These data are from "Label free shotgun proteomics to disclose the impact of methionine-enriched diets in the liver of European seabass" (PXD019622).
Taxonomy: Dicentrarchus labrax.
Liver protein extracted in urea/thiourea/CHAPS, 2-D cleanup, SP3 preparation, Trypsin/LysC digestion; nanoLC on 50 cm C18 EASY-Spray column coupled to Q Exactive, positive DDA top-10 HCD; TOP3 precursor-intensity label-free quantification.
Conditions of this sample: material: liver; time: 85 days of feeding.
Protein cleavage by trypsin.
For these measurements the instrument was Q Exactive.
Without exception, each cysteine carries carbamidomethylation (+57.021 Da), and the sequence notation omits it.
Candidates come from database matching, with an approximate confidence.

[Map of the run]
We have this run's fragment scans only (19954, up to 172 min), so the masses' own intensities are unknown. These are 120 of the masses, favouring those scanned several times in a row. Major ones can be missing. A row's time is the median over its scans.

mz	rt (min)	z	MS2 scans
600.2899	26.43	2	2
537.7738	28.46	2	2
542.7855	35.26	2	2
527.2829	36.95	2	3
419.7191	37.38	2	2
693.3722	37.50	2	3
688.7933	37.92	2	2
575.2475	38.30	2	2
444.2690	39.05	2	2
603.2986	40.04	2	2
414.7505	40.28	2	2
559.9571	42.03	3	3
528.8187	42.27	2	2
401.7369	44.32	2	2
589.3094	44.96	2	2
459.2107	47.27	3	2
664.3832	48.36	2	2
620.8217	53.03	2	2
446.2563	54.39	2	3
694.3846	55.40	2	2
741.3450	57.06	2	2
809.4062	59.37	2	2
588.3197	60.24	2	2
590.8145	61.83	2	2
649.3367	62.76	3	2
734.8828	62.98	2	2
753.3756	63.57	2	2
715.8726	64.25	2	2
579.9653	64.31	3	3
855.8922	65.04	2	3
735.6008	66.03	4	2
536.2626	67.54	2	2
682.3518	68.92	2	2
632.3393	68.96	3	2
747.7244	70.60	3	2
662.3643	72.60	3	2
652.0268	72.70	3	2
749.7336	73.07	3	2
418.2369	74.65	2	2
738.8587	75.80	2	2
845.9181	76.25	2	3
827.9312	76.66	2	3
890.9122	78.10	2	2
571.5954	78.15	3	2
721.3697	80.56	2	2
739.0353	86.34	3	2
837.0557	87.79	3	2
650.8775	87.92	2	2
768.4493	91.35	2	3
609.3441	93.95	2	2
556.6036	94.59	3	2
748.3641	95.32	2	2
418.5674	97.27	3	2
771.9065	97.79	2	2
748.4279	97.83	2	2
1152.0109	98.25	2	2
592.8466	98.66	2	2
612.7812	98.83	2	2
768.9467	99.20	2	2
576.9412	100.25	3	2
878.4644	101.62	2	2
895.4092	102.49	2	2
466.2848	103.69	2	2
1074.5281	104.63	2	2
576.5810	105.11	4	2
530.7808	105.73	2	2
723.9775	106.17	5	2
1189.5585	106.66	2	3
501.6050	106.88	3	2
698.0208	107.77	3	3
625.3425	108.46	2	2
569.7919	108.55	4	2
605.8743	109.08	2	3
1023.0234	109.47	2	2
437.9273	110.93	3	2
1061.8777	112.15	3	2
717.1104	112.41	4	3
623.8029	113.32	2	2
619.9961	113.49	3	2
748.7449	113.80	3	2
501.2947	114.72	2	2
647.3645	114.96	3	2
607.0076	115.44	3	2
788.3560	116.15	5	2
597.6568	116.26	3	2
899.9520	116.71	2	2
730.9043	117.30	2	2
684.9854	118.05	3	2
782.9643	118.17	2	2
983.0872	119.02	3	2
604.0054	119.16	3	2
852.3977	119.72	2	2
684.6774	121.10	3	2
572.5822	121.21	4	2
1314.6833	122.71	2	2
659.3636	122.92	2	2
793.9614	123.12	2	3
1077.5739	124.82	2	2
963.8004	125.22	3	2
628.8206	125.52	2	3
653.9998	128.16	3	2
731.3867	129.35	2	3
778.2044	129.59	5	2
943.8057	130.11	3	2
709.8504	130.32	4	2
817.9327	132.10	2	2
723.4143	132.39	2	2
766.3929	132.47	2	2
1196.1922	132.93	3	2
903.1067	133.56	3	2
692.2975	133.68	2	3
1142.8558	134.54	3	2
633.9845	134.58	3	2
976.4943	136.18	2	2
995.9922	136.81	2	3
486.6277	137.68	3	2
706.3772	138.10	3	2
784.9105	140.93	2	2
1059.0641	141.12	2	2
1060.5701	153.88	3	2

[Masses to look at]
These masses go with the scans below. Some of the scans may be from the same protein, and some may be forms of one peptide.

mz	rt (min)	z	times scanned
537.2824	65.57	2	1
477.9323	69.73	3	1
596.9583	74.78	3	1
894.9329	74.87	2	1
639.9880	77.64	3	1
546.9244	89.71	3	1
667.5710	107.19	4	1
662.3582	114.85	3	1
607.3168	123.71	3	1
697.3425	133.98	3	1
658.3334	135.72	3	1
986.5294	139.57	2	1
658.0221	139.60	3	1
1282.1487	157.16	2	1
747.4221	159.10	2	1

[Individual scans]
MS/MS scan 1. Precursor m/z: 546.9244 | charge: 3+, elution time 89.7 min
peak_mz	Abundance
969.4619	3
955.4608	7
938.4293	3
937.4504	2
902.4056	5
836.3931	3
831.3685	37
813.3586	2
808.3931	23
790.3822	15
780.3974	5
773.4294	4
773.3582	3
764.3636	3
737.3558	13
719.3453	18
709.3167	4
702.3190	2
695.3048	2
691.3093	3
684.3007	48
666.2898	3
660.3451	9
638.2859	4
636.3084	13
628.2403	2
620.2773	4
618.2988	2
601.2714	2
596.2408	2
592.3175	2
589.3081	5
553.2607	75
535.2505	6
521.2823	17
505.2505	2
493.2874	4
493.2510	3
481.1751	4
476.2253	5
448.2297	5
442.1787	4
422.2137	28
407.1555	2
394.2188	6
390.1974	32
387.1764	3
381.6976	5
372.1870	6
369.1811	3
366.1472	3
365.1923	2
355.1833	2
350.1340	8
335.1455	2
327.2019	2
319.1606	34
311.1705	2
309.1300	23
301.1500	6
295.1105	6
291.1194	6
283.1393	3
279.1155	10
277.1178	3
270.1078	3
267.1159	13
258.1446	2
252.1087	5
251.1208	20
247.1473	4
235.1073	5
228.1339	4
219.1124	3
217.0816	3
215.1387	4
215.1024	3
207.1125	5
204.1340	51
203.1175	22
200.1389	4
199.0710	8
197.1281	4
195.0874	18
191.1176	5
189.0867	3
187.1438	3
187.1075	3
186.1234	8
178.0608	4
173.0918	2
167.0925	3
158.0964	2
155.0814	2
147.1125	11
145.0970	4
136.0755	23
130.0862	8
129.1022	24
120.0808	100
Best match: GHNLVDTAFMYADGK 99%
Ion assignments:
  120.08 imm. F
  553.26 y5
  204.13 y2
  684.30 y6
  831.37 y7
  319.16 y3
  390.20 y4
  422.21 b4
  129.10 y1-H2O
  136.08 imm. Y
  309.13 b3
  808.39 b8
  251.12 internal FM-CO
  195.09 b2
  719.35 b7-H2O
  521.28 b5
  790.38 b8-H2O
  636.31 b6
  267.12 internal MY-CO
  737.36 b7
  147.11 y1
  279.12 internal FM
  350.13 internal YAD
  130.09 y1-NH3
  199.07 internal DT-H2O
  186.12 y2-H2O
  955.46 b9
  301.15 y3-H2O
  394.22 a4
  295.11 internal MY
  291.12 b3-H2O
  535.25 y5-H2O
  372.19 y4-H2O
  902.41 y8
  207.11 internal YA-CO
  191.12 internal AF-CO
  235.11 internal YA
  252.11 internal HN
  780.40 a8
  481.18 internal MYAD
  442.18 internal FMY
  709.32 b13-H2O++
  493.29 a5
  145.10 internal TA-CO
  200.14 internal NL-CO
  228.13 internal NL
  167.09 a2
  219.11 internal AF
  217.08 internal DT
  938.43 b9-NH3
  187.11 y2-NH3
  369.18 b7++
  189.09 internal DT-CO
  366.15 internal MYA
  666.29 y6-H2O
  215.10 internal VD
  365.19 internal HNL
  618.30 b6-H2O
  327.20 internal NLV
  937.45 b9-H2O
  407.16 internal YADG
  173.09 internal TA
  155.08 internal TA-H2O
  813.36 y7-H2O

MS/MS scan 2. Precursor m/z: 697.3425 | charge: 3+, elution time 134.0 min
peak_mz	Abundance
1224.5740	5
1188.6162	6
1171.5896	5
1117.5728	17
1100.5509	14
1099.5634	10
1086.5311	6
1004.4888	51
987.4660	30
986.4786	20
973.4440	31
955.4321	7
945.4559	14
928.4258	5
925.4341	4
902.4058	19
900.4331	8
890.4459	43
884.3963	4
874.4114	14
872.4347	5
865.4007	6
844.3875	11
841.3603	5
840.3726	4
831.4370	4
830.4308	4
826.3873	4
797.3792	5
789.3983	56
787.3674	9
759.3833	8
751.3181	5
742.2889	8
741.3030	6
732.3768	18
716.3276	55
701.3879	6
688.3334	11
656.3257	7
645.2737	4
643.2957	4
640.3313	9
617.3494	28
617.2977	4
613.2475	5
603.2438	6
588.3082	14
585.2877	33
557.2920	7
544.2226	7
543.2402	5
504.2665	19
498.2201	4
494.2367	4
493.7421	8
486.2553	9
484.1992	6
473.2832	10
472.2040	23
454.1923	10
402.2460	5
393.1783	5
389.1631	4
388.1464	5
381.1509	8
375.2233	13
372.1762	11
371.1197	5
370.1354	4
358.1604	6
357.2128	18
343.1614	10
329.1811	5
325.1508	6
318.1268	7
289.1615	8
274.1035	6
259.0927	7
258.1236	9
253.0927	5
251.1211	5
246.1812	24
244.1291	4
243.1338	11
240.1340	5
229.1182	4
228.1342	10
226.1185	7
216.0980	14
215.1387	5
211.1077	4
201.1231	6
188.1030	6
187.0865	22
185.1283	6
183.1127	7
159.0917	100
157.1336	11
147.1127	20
Best match: [Acetyl]-GDKELMWALNTGDLEEVK 98%
Ion assignments:
  159.09 imm. W
  789.40 y7
  716.33 b6
  1004.49 y9
  890.45 y8
  585.29 b5
  973.44 b8
  987.47 y9-NH3
  617.35 y5
  246.18 y2
  472.20 b4
  147.11 y1
  986.48 y9-H2O
  902.41 b7
  504.27 y4
  357.21 y3-H2O
  732.38 y6
  1117.57 y10
  874.41 a7
  216.10 internal NT
  1100.55 y10-NH3
  375.22 y3
  157.13 internal AL-CO
  243.13 internal EL
  688.33 a6
  372.18 internal LEE
  343.16 b3
  1099.56 y10-H2O
  454.19 b4-H2O
  228.13 internal LN
  486.26 y4-H2O
  258.12 internal WA
  493.74 y9-H2O++
  557.29 a5
  955.43 b8-H2O
  318.13 internal MW
  259.09 internal EE
  185.13 internal AL
  274.10 internal TGD
  1086.53 b9
  358.16 internal DLE
  188.10 internal NT-CO
  1188.62 y11
  325.15 b3-H2O
  201.12 internal DL-CO
  872.43 y8-H2O
  388.15 internal NTGD
  1171.59 y11-NH3
  329.18 internal LNT
  215.14 internal EL-CO
  229.12 internal DL
  389.16 internal MWA
  494.24 y9-NH3++
  884.40 b7-H2O
  244.13 internal DK
Apparently also in the isolation window: DHQPCIIFMDEIDAIGGR (3+), giving b2 253.09, y3 289.16, b3 381.15, y4 402.25, y5 473.28, y6 588.31, b6 751.32, y8 830.43

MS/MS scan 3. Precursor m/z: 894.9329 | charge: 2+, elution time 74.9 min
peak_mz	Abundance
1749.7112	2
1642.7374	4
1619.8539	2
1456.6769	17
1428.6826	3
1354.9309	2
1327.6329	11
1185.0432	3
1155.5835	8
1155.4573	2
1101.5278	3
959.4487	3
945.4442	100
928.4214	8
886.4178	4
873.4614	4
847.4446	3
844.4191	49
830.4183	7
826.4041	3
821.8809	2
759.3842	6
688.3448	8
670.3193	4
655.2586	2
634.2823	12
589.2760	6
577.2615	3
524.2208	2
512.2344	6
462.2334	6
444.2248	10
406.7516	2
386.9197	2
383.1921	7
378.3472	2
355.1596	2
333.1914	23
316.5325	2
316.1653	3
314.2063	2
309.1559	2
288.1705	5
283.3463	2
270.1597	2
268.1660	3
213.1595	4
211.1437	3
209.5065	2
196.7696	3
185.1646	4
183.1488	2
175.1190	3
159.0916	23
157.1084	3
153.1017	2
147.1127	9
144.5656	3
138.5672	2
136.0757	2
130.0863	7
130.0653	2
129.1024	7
Best match: RMATEVAADPLGDEWK 99%
Ion assignments:
  945.44 b9
  844.42 y7
  333.19 y2
  159.09 imm. W
  1456.68 b14
  634.28 y5
  1327.63 b13
  444.22 y3-H2O
  147.11 y1
  688.34 b6
  1155.58 b11
  928.42 b9-NH3
  830.42 b8
  130.09 y1-NH3
  129.10 y1-H2O
  383.19 internal DPLG
  589.28 b5
  512.23 internal PLGDE
  759.38 b7
  462.23 y3
  886.42 parent-NH3++
  826.40 y7-H2O
  959.45 y8
  577.26 y4
  1428.68 a14
  316.17 y2-NH3
  1101.53 y10
  211.14 internal PL
  268.17 internal PLG
  183.15 internal PL-CO
  821.88 b15++
  355.16 internal AADP

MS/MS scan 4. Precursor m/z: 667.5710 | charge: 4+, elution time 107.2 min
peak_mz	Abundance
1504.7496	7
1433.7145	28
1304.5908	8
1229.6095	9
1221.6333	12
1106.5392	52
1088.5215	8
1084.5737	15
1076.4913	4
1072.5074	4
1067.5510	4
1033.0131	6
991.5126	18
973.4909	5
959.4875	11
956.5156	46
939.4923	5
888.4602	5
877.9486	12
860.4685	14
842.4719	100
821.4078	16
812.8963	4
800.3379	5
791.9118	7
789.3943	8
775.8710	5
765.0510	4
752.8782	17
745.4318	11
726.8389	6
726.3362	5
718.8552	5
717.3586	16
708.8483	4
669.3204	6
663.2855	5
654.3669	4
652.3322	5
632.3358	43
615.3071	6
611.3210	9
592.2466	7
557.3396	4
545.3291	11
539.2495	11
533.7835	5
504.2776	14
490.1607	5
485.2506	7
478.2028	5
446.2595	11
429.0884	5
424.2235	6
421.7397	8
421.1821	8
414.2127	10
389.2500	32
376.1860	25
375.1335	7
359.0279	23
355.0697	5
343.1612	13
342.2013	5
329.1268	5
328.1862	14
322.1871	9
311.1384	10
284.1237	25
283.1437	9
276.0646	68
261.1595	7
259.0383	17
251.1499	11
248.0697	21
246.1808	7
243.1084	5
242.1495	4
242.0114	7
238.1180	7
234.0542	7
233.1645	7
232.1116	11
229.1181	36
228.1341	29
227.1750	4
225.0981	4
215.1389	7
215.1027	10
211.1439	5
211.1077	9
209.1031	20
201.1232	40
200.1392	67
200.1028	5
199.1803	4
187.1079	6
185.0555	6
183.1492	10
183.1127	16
Best match: DCVDLFYLHAPDHQNPIQDTLR 99%
Ion assignments:
  842.47 y7
  276.06 b2
  956.52 y8
  632.34 y5
  201.12 internal DL-CO
  229.12 internal DL
  389.25 y3
  1433.71 y12
  284.12 internal APD
  376.19 internal DLF
  248.07 a2
  209.10 internal HA
  752.88 y13++
  717.36 y12++
  821.41 y14++
  1084.57 y9
  328.19 internal VDL
  504.28 y4
  877.95 y15++
  1221.63 y10
  959.49 y16++
  251.15 internal LH
  539.25 internal DLFY
  215.10 internal VD
  183.15 internal PI-CO
  311.14 internal FY
  414.21 internal YLH
  322.19 internal LHA
  283.14 internal FY-CO
  611.32 y10++
  421.74 y7++
  421.18 internal HAPD
  485.25 internal YLHA
  592.25 internal PDHQN
  215.14 internal TL
  261.16 internal LF
  233.16 internal LF-CO
  375.13 b3
  1504.75 y13
  424.22 internal LFY
  615.31 y5-NH3
  187.11 internal VD-CO
  1033.01 y17++
  939.49 y8-NH3
  490.16 b4
  211.14 internal PI
  533.78 y9-H2O++
  243.11 internal QN
  478.20 internal PDHQ
  812.90 y14-NH3++
  1067.55 y9-NH3
  242.15 internal IQ
  765.05 y19+++
  708.85 y12-NH3++
Apparently also in the isolation window: NLDMDSIVAEVK (2+), giving b2 228.13, y2 246.18, b3 343.16, y4 446.26, y5 545.33, y8 860.47, y9 991.51, y10 1106.54

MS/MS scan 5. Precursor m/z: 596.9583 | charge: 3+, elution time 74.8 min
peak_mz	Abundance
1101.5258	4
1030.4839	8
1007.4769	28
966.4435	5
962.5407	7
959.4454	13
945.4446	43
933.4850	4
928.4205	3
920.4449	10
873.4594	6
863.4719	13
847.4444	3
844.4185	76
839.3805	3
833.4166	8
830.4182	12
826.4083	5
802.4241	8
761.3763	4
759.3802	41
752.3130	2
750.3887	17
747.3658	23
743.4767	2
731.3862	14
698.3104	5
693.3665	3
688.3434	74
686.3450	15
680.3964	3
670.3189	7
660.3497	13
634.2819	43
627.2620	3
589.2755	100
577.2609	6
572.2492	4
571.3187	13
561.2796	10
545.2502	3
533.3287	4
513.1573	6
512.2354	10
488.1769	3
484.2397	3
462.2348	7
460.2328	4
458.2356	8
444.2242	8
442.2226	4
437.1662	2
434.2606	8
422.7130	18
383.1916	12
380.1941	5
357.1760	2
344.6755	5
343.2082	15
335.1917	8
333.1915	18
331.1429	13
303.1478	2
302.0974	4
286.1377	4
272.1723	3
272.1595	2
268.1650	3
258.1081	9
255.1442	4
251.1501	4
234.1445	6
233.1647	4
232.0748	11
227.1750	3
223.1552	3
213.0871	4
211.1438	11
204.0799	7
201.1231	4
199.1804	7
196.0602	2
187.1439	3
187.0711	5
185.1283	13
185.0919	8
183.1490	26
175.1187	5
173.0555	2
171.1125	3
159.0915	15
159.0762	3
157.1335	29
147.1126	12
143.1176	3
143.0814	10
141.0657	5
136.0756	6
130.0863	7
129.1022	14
The same neutral mass as scan 3, at another charge and at about the same time. The peaks in common include scan 3's y1, y2, y3, y4, y5, y7, y8 and y10.
Best match: RMATEVAADPLGDEWK 99%
Ion assignments:
  589.28 b5
  844.42 y7
  688.34 b6
  945.44 b9
  634.28 y5
  759.38 b7
  183.15 internal PL-CO
  747.37 y6
  333.19 y2
  422.71 y7++
  159.09 imm. W
  731.39 a7
  129.10 y1-H2O
  660.35 a6
  959.45 y8
  147.11 y1
  383.19 internal DPLG
  830.42 b8
  211.14 internal PL
  512.24 internal PLGDE
  561.28 a5
  143.08 internal AA
  258.11 internal AAD
  802.42 a8
  444.22 y3-H2O
  1030.48 y9
  185.09 internal DP-CO
  462.23 y3
  130.09 y1-NH3
  577.26 y4
  698.31 internal PLGDEW
  187.07 internal AD
  344.68 b6++
  380.19 b7++
  826.41 y7-H2O
  442.22 b4-H2O
  572.25 b5-NH3
  286.14 b5-H2O++
  1101.53 y10
  213.09 internal DP
  460.23 b4
  302.10 internal GDE
  171.11 internal VA
  928.42 b9-NH3
  488.18 internal GDEW
  159.08 internal AD-CO
  143.12 internal VA-CO
  268.17 internal PLG
  357.18 internal VAAD
  173.06 internal GD

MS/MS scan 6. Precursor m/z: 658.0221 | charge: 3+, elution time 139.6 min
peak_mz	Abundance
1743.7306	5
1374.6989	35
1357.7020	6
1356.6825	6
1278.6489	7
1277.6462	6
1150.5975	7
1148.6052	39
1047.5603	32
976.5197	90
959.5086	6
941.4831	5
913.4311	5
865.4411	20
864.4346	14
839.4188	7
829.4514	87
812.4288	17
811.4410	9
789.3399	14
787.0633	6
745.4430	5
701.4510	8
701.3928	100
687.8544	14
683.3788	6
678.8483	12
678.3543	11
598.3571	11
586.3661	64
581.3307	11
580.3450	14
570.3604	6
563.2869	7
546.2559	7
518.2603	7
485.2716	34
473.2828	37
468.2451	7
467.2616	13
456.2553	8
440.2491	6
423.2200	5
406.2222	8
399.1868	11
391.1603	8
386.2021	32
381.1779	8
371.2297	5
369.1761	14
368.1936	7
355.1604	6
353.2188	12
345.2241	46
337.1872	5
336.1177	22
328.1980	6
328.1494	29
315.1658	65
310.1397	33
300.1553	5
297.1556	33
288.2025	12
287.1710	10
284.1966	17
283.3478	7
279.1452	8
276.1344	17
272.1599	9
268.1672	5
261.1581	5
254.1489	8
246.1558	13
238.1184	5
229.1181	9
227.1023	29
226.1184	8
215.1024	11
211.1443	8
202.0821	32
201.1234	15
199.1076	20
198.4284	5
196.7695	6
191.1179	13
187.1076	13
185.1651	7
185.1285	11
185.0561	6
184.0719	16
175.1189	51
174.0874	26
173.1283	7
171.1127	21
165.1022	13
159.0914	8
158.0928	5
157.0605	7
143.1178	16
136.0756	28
Best match: NSIAVLPETAFQDLQGLR 99%
Ion assignments:
  701.39 y6
  976.52 y8
  829.45 y7
  315.17 b3
  586.37 y5
  175.12 y1
  345.22 y3
  1148.61 y10
  473.28 y4
  1374.70 y12
  485.27 b5
  310.14 internal PET-H2O
  297.16 b3-H2O
  1047.56 y9
  202.08 b2
  386.20 b4
  227.10 internal PE
  328.15 internal PET
  174.09 a2
  171.11 internal AV
  199.11 internal PE-CO
  284.20 internal IAV
  812.43 y7-NH3
  276.13 internal FQ
  184.07 b2-H2O
  143.12 internal AV-CO
  201.12 internal SI
  369.18 b4-NH3
  580.35 b6-H2O
  687.85 y12++
  467.26 b5-H2O
  288.20 y2
  678.85 y12-H2O++
  399.19 internal PETA
  598.36 b6
  185.13 internal IA
  581.33 b6-NH3
  287.17 a3
  272.16 internal SIA
  811.44 y7-H2O
  229.12 internal DL
  406.22 y7-H2O++
  456.26 y4-NH3
  391.16 internal FQD
  254.15 internal SIA-H2O
  211.14 internal LP
  173.13 internal SI-CO
  546.26 internal PETAF
  368.19 b4-H2O
  468.25 b5-NH3
  1278.65 y11 isotope
  1277.65 y11
  1356.68 y12-H2O
  570.36 a6
  328.20 y3-NH3
  683.38 y6-H2O
  185.06 b2-NH3
  158.09 y1-NH3
  371.23 internal SIAV

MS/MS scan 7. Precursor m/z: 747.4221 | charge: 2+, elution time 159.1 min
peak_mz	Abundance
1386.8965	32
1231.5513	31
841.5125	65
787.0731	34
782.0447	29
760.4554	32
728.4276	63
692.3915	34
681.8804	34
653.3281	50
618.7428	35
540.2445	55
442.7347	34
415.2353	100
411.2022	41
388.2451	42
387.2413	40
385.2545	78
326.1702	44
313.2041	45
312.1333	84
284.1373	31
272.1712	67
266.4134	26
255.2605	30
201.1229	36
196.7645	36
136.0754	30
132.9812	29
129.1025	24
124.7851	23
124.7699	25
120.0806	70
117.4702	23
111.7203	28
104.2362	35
Best match: DVLTHSPRSVARR 45%
Ion assignments:
  841.51 y7
  653.33 b6

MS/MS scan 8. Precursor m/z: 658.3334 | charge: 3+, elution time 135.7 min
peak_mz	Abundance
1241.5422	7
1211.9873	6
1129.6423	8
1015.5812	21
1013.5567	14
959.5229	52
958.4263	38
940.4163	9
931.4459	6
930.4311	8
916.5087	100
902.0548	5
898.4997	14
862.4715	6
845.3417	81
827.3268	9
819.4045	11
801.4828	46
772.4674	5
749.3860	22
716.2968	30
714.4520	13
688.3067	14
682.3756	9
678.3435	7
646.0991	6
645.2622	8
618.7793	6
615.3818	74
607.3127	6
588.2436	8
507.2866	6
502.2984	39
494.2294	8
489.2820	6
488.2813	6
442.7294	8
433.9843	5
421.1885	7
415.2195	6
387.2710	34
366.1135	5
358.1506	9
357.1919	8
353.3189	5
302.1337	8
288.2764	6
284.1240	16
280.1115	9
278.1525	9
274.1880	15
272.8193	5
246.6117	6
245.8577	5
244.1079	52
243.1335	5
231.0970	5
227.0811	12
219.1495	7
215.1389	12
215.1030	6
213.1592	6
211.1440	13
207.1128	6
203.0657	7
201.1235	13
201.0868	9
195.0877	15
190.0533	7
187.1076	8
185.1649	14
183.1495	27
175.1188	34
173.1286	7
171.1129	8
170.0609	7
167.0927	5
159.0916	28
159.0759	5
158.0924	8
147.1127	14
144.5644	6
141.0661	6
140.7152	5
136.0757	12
Best match: GHYTEGAELVDSVLDIVR 90%
Ion assignments:
  916.51 y8
  845.34 b8
  615.38 y5
  801.48 y7
  502.30 y4
  958.43 b9
  387.27 y3
  175.12 y1
  716.30 b7
  749.39 y14-NH3++
  1015.58 y9
  284.12 internal VDS-H2O
  274.19 y2
  195.09 b2
  688.31 a7
  185.16 internal LV-CO
  898.50 y8-H2O
  714.45 y6
  136.08 imm. Y
  215.14 internal EL-CO
  827.33 b8-H2O
  940.42 b9-H2O
  201.09 internal AE
  358.15 b3
  187.11 internal SV
  158.09 y1-NH3
  930.43 a9
  645.26 b6
  588.24 b5
  302.13 internal VDS
  203.07 internal DS
  1241.54 b12-H2O
  215.10 internal VD
  213.16 internal LV
  415.22 internal LVDS
  231.10 internal TE
  167.09 a2
  243.13 internal EL

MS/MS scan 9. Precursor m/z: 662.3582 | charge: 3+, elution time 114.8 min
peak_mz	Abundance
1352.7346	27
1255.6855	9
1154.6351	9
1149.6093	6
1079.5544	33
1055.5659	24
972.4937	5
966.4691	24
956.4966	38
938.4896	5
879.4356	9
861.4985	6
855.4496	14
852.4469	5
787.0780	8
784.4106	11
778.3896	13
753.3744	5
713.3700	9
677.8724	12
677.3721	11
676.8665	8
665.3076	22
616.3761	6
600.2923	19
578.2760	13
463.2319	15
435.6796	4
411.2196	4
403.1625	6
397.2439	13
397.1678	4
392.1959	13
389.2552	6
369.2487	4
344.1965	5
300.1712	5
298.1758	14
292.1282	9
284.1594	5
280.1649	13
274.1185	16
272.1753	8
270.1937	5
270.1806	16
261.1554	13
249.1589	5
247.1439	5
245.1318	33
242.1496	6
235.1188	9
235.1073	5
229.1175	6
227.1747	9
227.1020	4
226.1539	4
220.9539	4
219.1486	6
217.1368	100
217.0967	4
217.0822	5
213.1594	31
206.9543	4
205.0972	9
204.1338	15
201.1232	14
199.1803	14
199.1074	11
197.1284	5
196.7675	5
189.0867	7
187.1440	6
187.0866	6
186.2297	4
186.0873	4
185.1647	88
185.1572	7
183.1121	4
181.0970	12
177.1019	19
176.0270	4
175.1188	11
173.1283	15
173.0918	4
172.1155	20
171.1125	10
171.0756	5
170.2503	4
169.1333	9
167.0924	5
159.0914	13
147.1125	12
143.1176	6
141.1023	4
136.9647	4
Best match: VLGFSEPTVVTAALHCVGK 99%
Ion assignments:
  185.16 a2
  956.50 y9
  213.16 b2
  1352.73 y13
  1055.57 y10
  600.29 y5
  274.12 internal GFS-H2O
  270.18 b3
  204.13 y2
  463.23 y4
  855.45 y8
  298.18 internal PTV
  280.16 internal PTV-H2O
  397.24 internal PTVV
  147.11 y1
  677.87 y13++ 2nd isotope
  784.41 y7
  677.37 y13++ isotope
  1255.69 y12
  1154.64 y11
  292.13 internal GFS
  713.37 y6
  676.87 y13++
  938.49 y9-H2O
  397.17 internal HCV

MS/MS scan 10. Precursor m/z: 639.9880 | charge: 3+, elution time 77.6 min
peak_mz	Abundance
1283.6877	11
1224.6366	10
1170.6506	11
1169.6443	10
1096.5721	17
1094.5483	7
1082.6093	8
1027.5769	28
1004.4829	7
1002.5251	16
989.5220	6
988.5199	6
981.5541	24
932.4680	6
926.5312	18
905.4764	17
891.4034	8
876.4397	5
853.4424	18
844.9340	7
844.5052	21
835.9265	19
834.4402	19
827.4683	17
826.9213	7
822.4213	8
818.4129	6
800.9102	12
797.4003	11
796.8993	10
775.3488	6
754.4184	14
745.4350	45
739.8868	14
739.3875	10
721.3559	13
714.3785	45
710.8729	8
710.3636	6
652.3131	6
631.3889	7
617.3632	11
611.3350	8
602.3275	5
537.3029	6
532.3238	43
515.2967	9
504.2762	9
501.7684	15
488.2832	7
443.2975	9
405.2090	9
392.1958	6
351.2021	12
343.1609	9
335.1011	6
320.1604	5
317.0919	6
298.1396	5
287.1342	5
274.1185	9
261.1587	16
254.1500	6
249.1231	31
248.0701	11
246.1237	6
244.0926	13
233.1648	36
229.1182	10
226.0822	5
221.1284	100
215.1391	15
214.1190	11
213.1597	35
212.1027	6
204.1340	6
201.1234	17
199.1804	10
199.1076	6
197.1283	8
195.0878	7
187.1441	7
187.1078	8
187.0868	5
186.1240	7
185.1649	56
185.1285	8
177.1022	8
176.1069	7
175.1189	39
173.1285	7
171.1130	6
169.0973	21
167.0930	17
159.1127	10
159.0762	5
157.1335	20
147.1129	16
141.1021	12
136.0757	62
Best match: FLSCSVQDGGIHLVTER 90%
Ion assignments:
  175.12 y1
  233.16 a2
  981.55 y9
  1096.57 y10
  261.16 b2
  754.42 y6
  617.36 y5
  1224.64 y11
  405.21 y3
  504.28 y4
  287.13 y2-NH3
Apparently also in the isolation window: VLIDGHNSTHVNVPFLR (3+), giving b2 213.16, y4 532.32, y5 631.39, y6 745.44, y7 844.51, y9 1082.61, y10 1169.64, y11 1283.69

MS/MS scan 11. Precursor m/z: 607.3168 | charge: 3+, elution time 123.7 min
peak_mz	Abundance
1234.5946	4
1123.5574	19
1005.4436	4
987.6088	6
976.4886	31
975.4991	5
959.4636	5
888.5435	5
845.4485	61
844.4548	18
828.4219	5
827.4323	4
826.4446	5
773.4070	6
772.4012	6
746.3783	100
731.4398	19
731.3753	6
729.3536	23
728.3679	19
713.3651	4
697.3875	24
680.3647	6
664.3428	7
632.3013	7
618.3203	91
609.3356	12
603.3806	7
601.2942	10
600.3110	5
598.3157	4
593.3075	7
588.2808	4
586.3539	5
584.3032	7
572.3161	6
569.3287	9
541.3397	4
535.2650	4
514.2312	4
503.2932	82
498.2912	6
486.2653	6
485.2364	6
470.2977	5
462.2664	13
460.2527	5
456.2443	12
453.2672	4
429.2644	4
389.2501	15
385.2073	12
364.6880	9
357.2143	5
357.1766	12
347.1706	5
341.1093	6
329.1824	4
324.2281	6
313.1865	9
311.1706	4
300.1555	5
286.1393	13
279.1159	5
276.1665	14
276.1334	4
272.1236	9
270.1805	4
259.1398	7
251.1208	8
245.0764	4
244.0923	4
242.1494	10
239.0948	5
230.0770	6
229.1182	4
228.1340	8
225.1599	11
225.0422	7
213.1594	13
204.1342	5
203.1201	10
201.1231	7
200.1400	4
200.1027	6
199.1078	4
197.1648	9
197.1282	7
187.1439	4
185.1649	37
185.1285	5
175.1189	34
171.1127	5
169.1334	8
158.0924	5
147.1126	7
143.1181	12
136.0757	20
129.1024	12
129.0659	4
Best match: unidentified
Some peaks fit a peptide that may have been co-isolated: IVGDLAQFMVQNNLTR (3+), giving y1 175.12, b2 213.16, b3 270.18, y2 276.17, b4 385.21, y3 389.25, b5 498.29, y4 503.29, b6 569.33, b7 697.39, b8 844.45, b9 975.50

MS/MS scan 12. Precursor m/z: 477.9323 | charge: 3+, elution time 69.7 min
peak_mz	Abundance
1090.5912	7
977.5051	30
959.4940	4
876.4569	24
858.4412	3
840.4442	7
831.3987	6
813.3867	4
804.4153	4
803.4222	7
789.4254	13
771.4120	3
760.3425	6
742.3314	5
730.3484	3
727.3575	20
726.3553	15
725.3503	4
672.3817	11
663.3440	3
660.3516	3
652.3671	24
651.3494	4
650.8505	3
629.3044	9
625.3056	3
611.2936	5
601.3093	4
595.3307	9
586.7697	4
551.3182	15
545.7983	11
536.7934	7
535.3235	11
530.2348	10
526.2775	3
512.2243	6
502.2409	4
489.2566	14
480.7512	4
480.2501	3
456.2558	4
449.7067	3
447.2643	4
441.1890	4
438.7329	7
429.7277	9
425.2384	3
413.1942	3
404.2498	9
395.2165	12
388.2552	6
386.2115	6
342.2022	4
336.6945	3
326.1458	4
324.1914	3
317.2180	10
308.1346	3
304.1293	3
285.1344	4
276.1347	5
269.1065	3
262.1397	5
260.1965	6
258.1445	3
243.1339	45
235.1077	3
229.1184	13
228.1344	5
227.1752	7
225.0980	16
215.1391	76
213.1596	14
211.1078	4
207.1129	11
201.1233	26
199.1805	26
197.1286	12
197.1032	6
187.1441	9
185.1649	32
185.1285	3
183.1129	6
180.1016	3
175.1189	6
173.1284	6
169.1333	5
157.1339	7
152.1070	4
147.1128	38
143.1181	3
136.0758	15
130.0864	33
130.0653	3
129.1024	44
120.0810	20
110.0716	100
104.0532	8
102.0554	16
Best match: LEVLTSHTFSGLK 99%
Ion assignments:
  110.07 imm. H
  215.14 a2
  243.13 b2
  129.10 y1-H2O
  147.11 y1
  130.09 y1-NH3
  185.16 internal VL-CO
  977.51 y9
  201.12 internal EV-CO
  652.37 y6
  876.46 y8
  120.08 imm. F
  102.06 imm. E
  551.32 y5
  213.16 internal VL
  489.26 y9++
  789.43 y7
  229.12 internal EV
  395.22 y7++
  545.80 y10++
  207.11 internal FS-CO
  317.22 y3
  404.25 y4
  595.33 y11++
  429.73 y8-H2O++
  1090.59 y10
  536.79 y10-H2O++
  438.73 y8++
  386.21 y7-H2O++
  260.20 y2
  959.49 y9-H2O
  211.11 internal EV-H2O
  326.15 internal TSH
  651.35 y12-H2O++ isotope
  342.20 b3
  480.75 y9-H2O++ isotope
  308.13 internal TSH-H2O
  258.14 internal SGL
  650.85 y12-H2O++
  771.41 y7-H2O
  480.25 y9-H2O++
  324.19 b3-H2O
  235.11 internal FS
  858.44 y8-H2O
Apparently also in the isolation window: HSFSAVMHFAGLK (3+), giving b2 225.10, y4 388.26, b5 530.23, y5 535.32, b6 629.30, y6 672.38, b7 760.34, y7 803.42

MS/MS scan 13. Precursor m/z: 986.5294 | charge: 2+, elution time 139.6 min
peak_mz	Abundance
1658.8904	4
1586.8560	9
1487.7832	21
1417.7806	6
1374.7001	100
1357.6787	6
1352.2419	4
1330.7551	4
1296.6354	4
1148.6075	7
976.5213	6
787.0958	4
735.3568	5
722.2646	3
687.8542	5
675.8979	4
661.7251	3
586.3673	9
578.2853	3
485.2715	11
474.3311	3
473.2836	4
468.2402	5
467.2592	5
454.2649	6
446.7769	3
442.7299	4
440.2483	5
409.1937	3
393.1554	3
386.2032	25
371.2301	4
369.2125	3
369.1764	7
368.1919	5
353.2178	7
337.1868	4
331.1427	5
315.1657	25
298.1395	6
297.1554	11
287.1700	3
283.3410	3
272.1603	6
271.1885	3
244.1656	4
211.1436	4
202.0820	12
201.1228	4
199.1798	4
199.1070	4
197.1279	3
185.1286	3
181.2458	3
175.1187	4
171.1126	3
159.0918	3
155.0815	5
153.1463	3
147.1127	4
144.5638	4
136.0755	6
Same neutral mass as scan 6, in a different charge state and at about the same time. Shared peaks include scan 6's b5, y1, y4, y5, y8, y10, y12 and y12++.
Best match: NSIAVLPETAFQDLQGLR 99%
Ion assignments:
  1374.70 y12
  315.17 b3
  386.20 b4
  1487.78 y13
  202.08 b2
  485.27 b5
  297.16 b3-H2O
  586.37 y5
  1586.86 y14
  369.18 b4-NH3
  1148.61 y10
  976.52 y8
  272.16 internal SIA
  1357.68 y12-NH3
  298.14 b3-NH3
  368.19 b4-H2O
  467.26 b5-H2O
  687.85 y12++
  468.24 b5-NH3
  175.12 y1
  473.28 y4
  201.12 internal SI
  371.23 internal SIAV
  211.14 internal LP
  287.17 a3
  171.11 internal AV
  185.13 internal IA

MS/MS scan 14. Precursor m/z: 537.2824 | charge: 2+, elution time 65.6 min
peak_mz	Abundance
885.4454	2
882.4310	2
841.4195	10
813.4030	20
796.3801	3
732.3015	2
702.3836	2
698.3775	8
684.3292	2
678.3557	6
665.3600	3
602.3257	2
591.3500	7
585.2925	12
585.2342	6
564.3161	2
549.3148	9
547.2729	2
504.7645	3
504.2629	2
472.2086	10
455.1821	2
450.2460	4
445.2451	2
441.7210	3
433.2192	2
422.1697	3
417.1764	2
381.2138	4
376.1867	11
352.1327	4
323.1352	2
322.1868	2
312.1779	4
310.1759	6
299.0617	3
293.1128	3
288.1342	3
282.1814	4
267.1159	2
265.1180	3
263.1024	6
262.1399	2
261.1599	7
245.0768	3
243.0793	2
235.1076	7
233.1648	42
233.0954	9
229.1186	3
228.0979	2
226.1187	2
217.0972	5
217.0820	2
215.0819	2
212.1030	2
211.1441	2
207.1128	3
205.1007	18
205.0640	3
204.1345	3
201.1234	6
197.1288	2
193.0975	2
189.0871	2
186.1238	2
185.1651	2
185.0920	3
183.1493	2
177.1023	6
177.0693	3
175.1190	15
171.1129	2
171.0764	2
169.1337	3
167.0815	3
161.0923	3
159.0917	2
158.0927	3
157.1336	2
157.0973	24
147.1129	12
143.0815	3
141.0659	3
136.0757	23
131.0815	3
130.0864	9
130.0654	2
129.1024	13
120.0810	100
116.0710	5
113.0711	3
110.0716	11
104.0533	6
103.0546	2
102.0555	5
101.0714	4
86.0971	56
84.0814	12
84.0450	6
Best match: FIDILCHR 99%
Ion assignments:
  120.08 imm. F
  86.10 imm. L/I
  233.16 a2
  813.40 y6
  175.12 y1
  585.29 y4
  110.07 imm. H
  376.19 b3
  472.21 y3
  698.38 y5
  261.16 b2
  201.12 internal ID-CO
  312.18 y2
  229.12 internal ID
  796.38 y6-NH3
  158.09 y1-NH3
  455.18 y3-NH3
Apparently also in the isolation window: TMYEVFQR (2+), giving b2 233.10, y3 450.25, y4 549.31, y5 678.36, y6 841.42

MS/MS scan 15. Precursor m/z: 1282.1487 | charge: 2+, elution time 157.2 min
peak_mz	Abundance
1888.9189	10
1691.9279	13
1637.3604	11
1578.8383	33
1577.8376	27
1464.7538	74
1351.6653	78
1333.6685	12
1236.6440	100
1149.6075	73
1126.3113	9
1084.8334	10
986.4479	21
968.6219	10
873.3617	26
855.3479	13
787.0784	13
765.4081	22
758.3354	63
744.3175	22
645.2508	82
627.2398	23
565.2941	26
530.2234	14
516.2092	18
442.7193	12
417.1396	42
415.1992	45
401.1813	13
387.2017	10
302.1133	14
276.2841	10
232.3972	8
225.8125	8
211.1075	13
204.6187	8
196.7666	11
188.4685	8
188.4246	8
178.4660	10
Best match: [Acetyl]-SVWDDLDLLLDSPSSLTVTSTTR 99%
Ion assignments:
  1236.64 y12
  645.25 b5
  1351.67 y13
  1464.75 y14
  1149.61 y11
  758.34 b6
  415.20 b3
  417.14 internal WDD
  1578.84 y15 isotope
  1577.84 y15
  565.29 y5
  873.36 b7
  627.24 b5-H2O
  765.41 y7
  986.45 b8
  516.21 internal VWDD
  302.11 internal WD
  530.22 b4
  211.11 b2-H2O
  401.18 internal VWD
  855.35 b7-H2O
  1333.67 y13-H2O
  387.20 a3

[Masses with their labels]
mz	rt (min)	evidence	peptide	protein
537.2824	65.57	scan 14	FIDILCHR	anxa3b
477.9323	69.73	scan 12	LEVLTSHTFSGLK	Insulin-like growth factor binding protein, acid labile subunit (A0A8C4ISS9)
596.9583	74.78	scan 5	RMATEVAADPLGDEWK	rps6
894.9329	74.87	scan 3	RMATEVAADPLGDEWK	rps6
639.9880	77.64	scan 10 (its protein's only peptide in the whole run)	FLSCSVQDGGIHLVTER	scyl3 (rests on one peptide)
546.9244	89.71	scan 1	GHNLVDTAFMYADGK	akr7a3
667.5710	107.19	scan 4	DCVDLFYLHAPDHQNPIQDTLR	akr7a3
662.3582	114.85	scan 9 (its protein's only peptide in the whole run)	VLGFSEPTVVTAALHCVGK	U4/U6 small nuclear ribonucleoprotein Prp3 (A0A8C4EN88) (rests on one peptide)
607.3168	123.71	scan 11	no label	-
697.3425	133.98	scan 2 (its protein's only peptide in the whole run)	[Acetyl]-GDKELMWALNTGDLEEVK	mtpn (rests on one peptide)
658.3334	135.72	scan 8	GHYTEGAELVDSVLDIVR	a variant or close relative of tubb2b
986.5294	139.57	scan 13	NSIAVLPETAFQDLQGLR	Insulin-like growth factor binding protein, acid labile subunit (A0A8C4ISS9)
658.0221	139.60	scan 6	NSIAVLPETAFQDLQGLR	Insulin-like growth factor binding protein, acid labile subunit (A0A8C4ISS9)
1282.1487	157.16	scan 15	[Acetyl]-SVWDDLDLLLDSPSSLTVTSTTR	anxa3b
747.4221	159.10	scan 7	DVLTHSPRSVARR (only a guess)	akr7a3, if the peptide is right

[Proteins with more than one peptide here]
- Scans 1 and 4: 2 peptides of Aldo-keto reductase family 7, member A3 (aflatoxin aldehyde reductase) (akr7a3, A0A8P4GHN6). These scans cover residues 71-85 and 132-153 of its 358 residues. Scan 7 may belong here too.
- Scans 6, 12 and 13: 2 peptides of Insulin-like growth factor binding protein, acid labile subunit (A0A8C4ISS9). These scans cover residues 206-223 and 472-484 of its 609 residues.
- Scans 14 and 15: 2 peptides of Annexin (anxa3b, A0A8C4DGW2). These scans cover residues 2-24 and 212-219 of its 337 residues.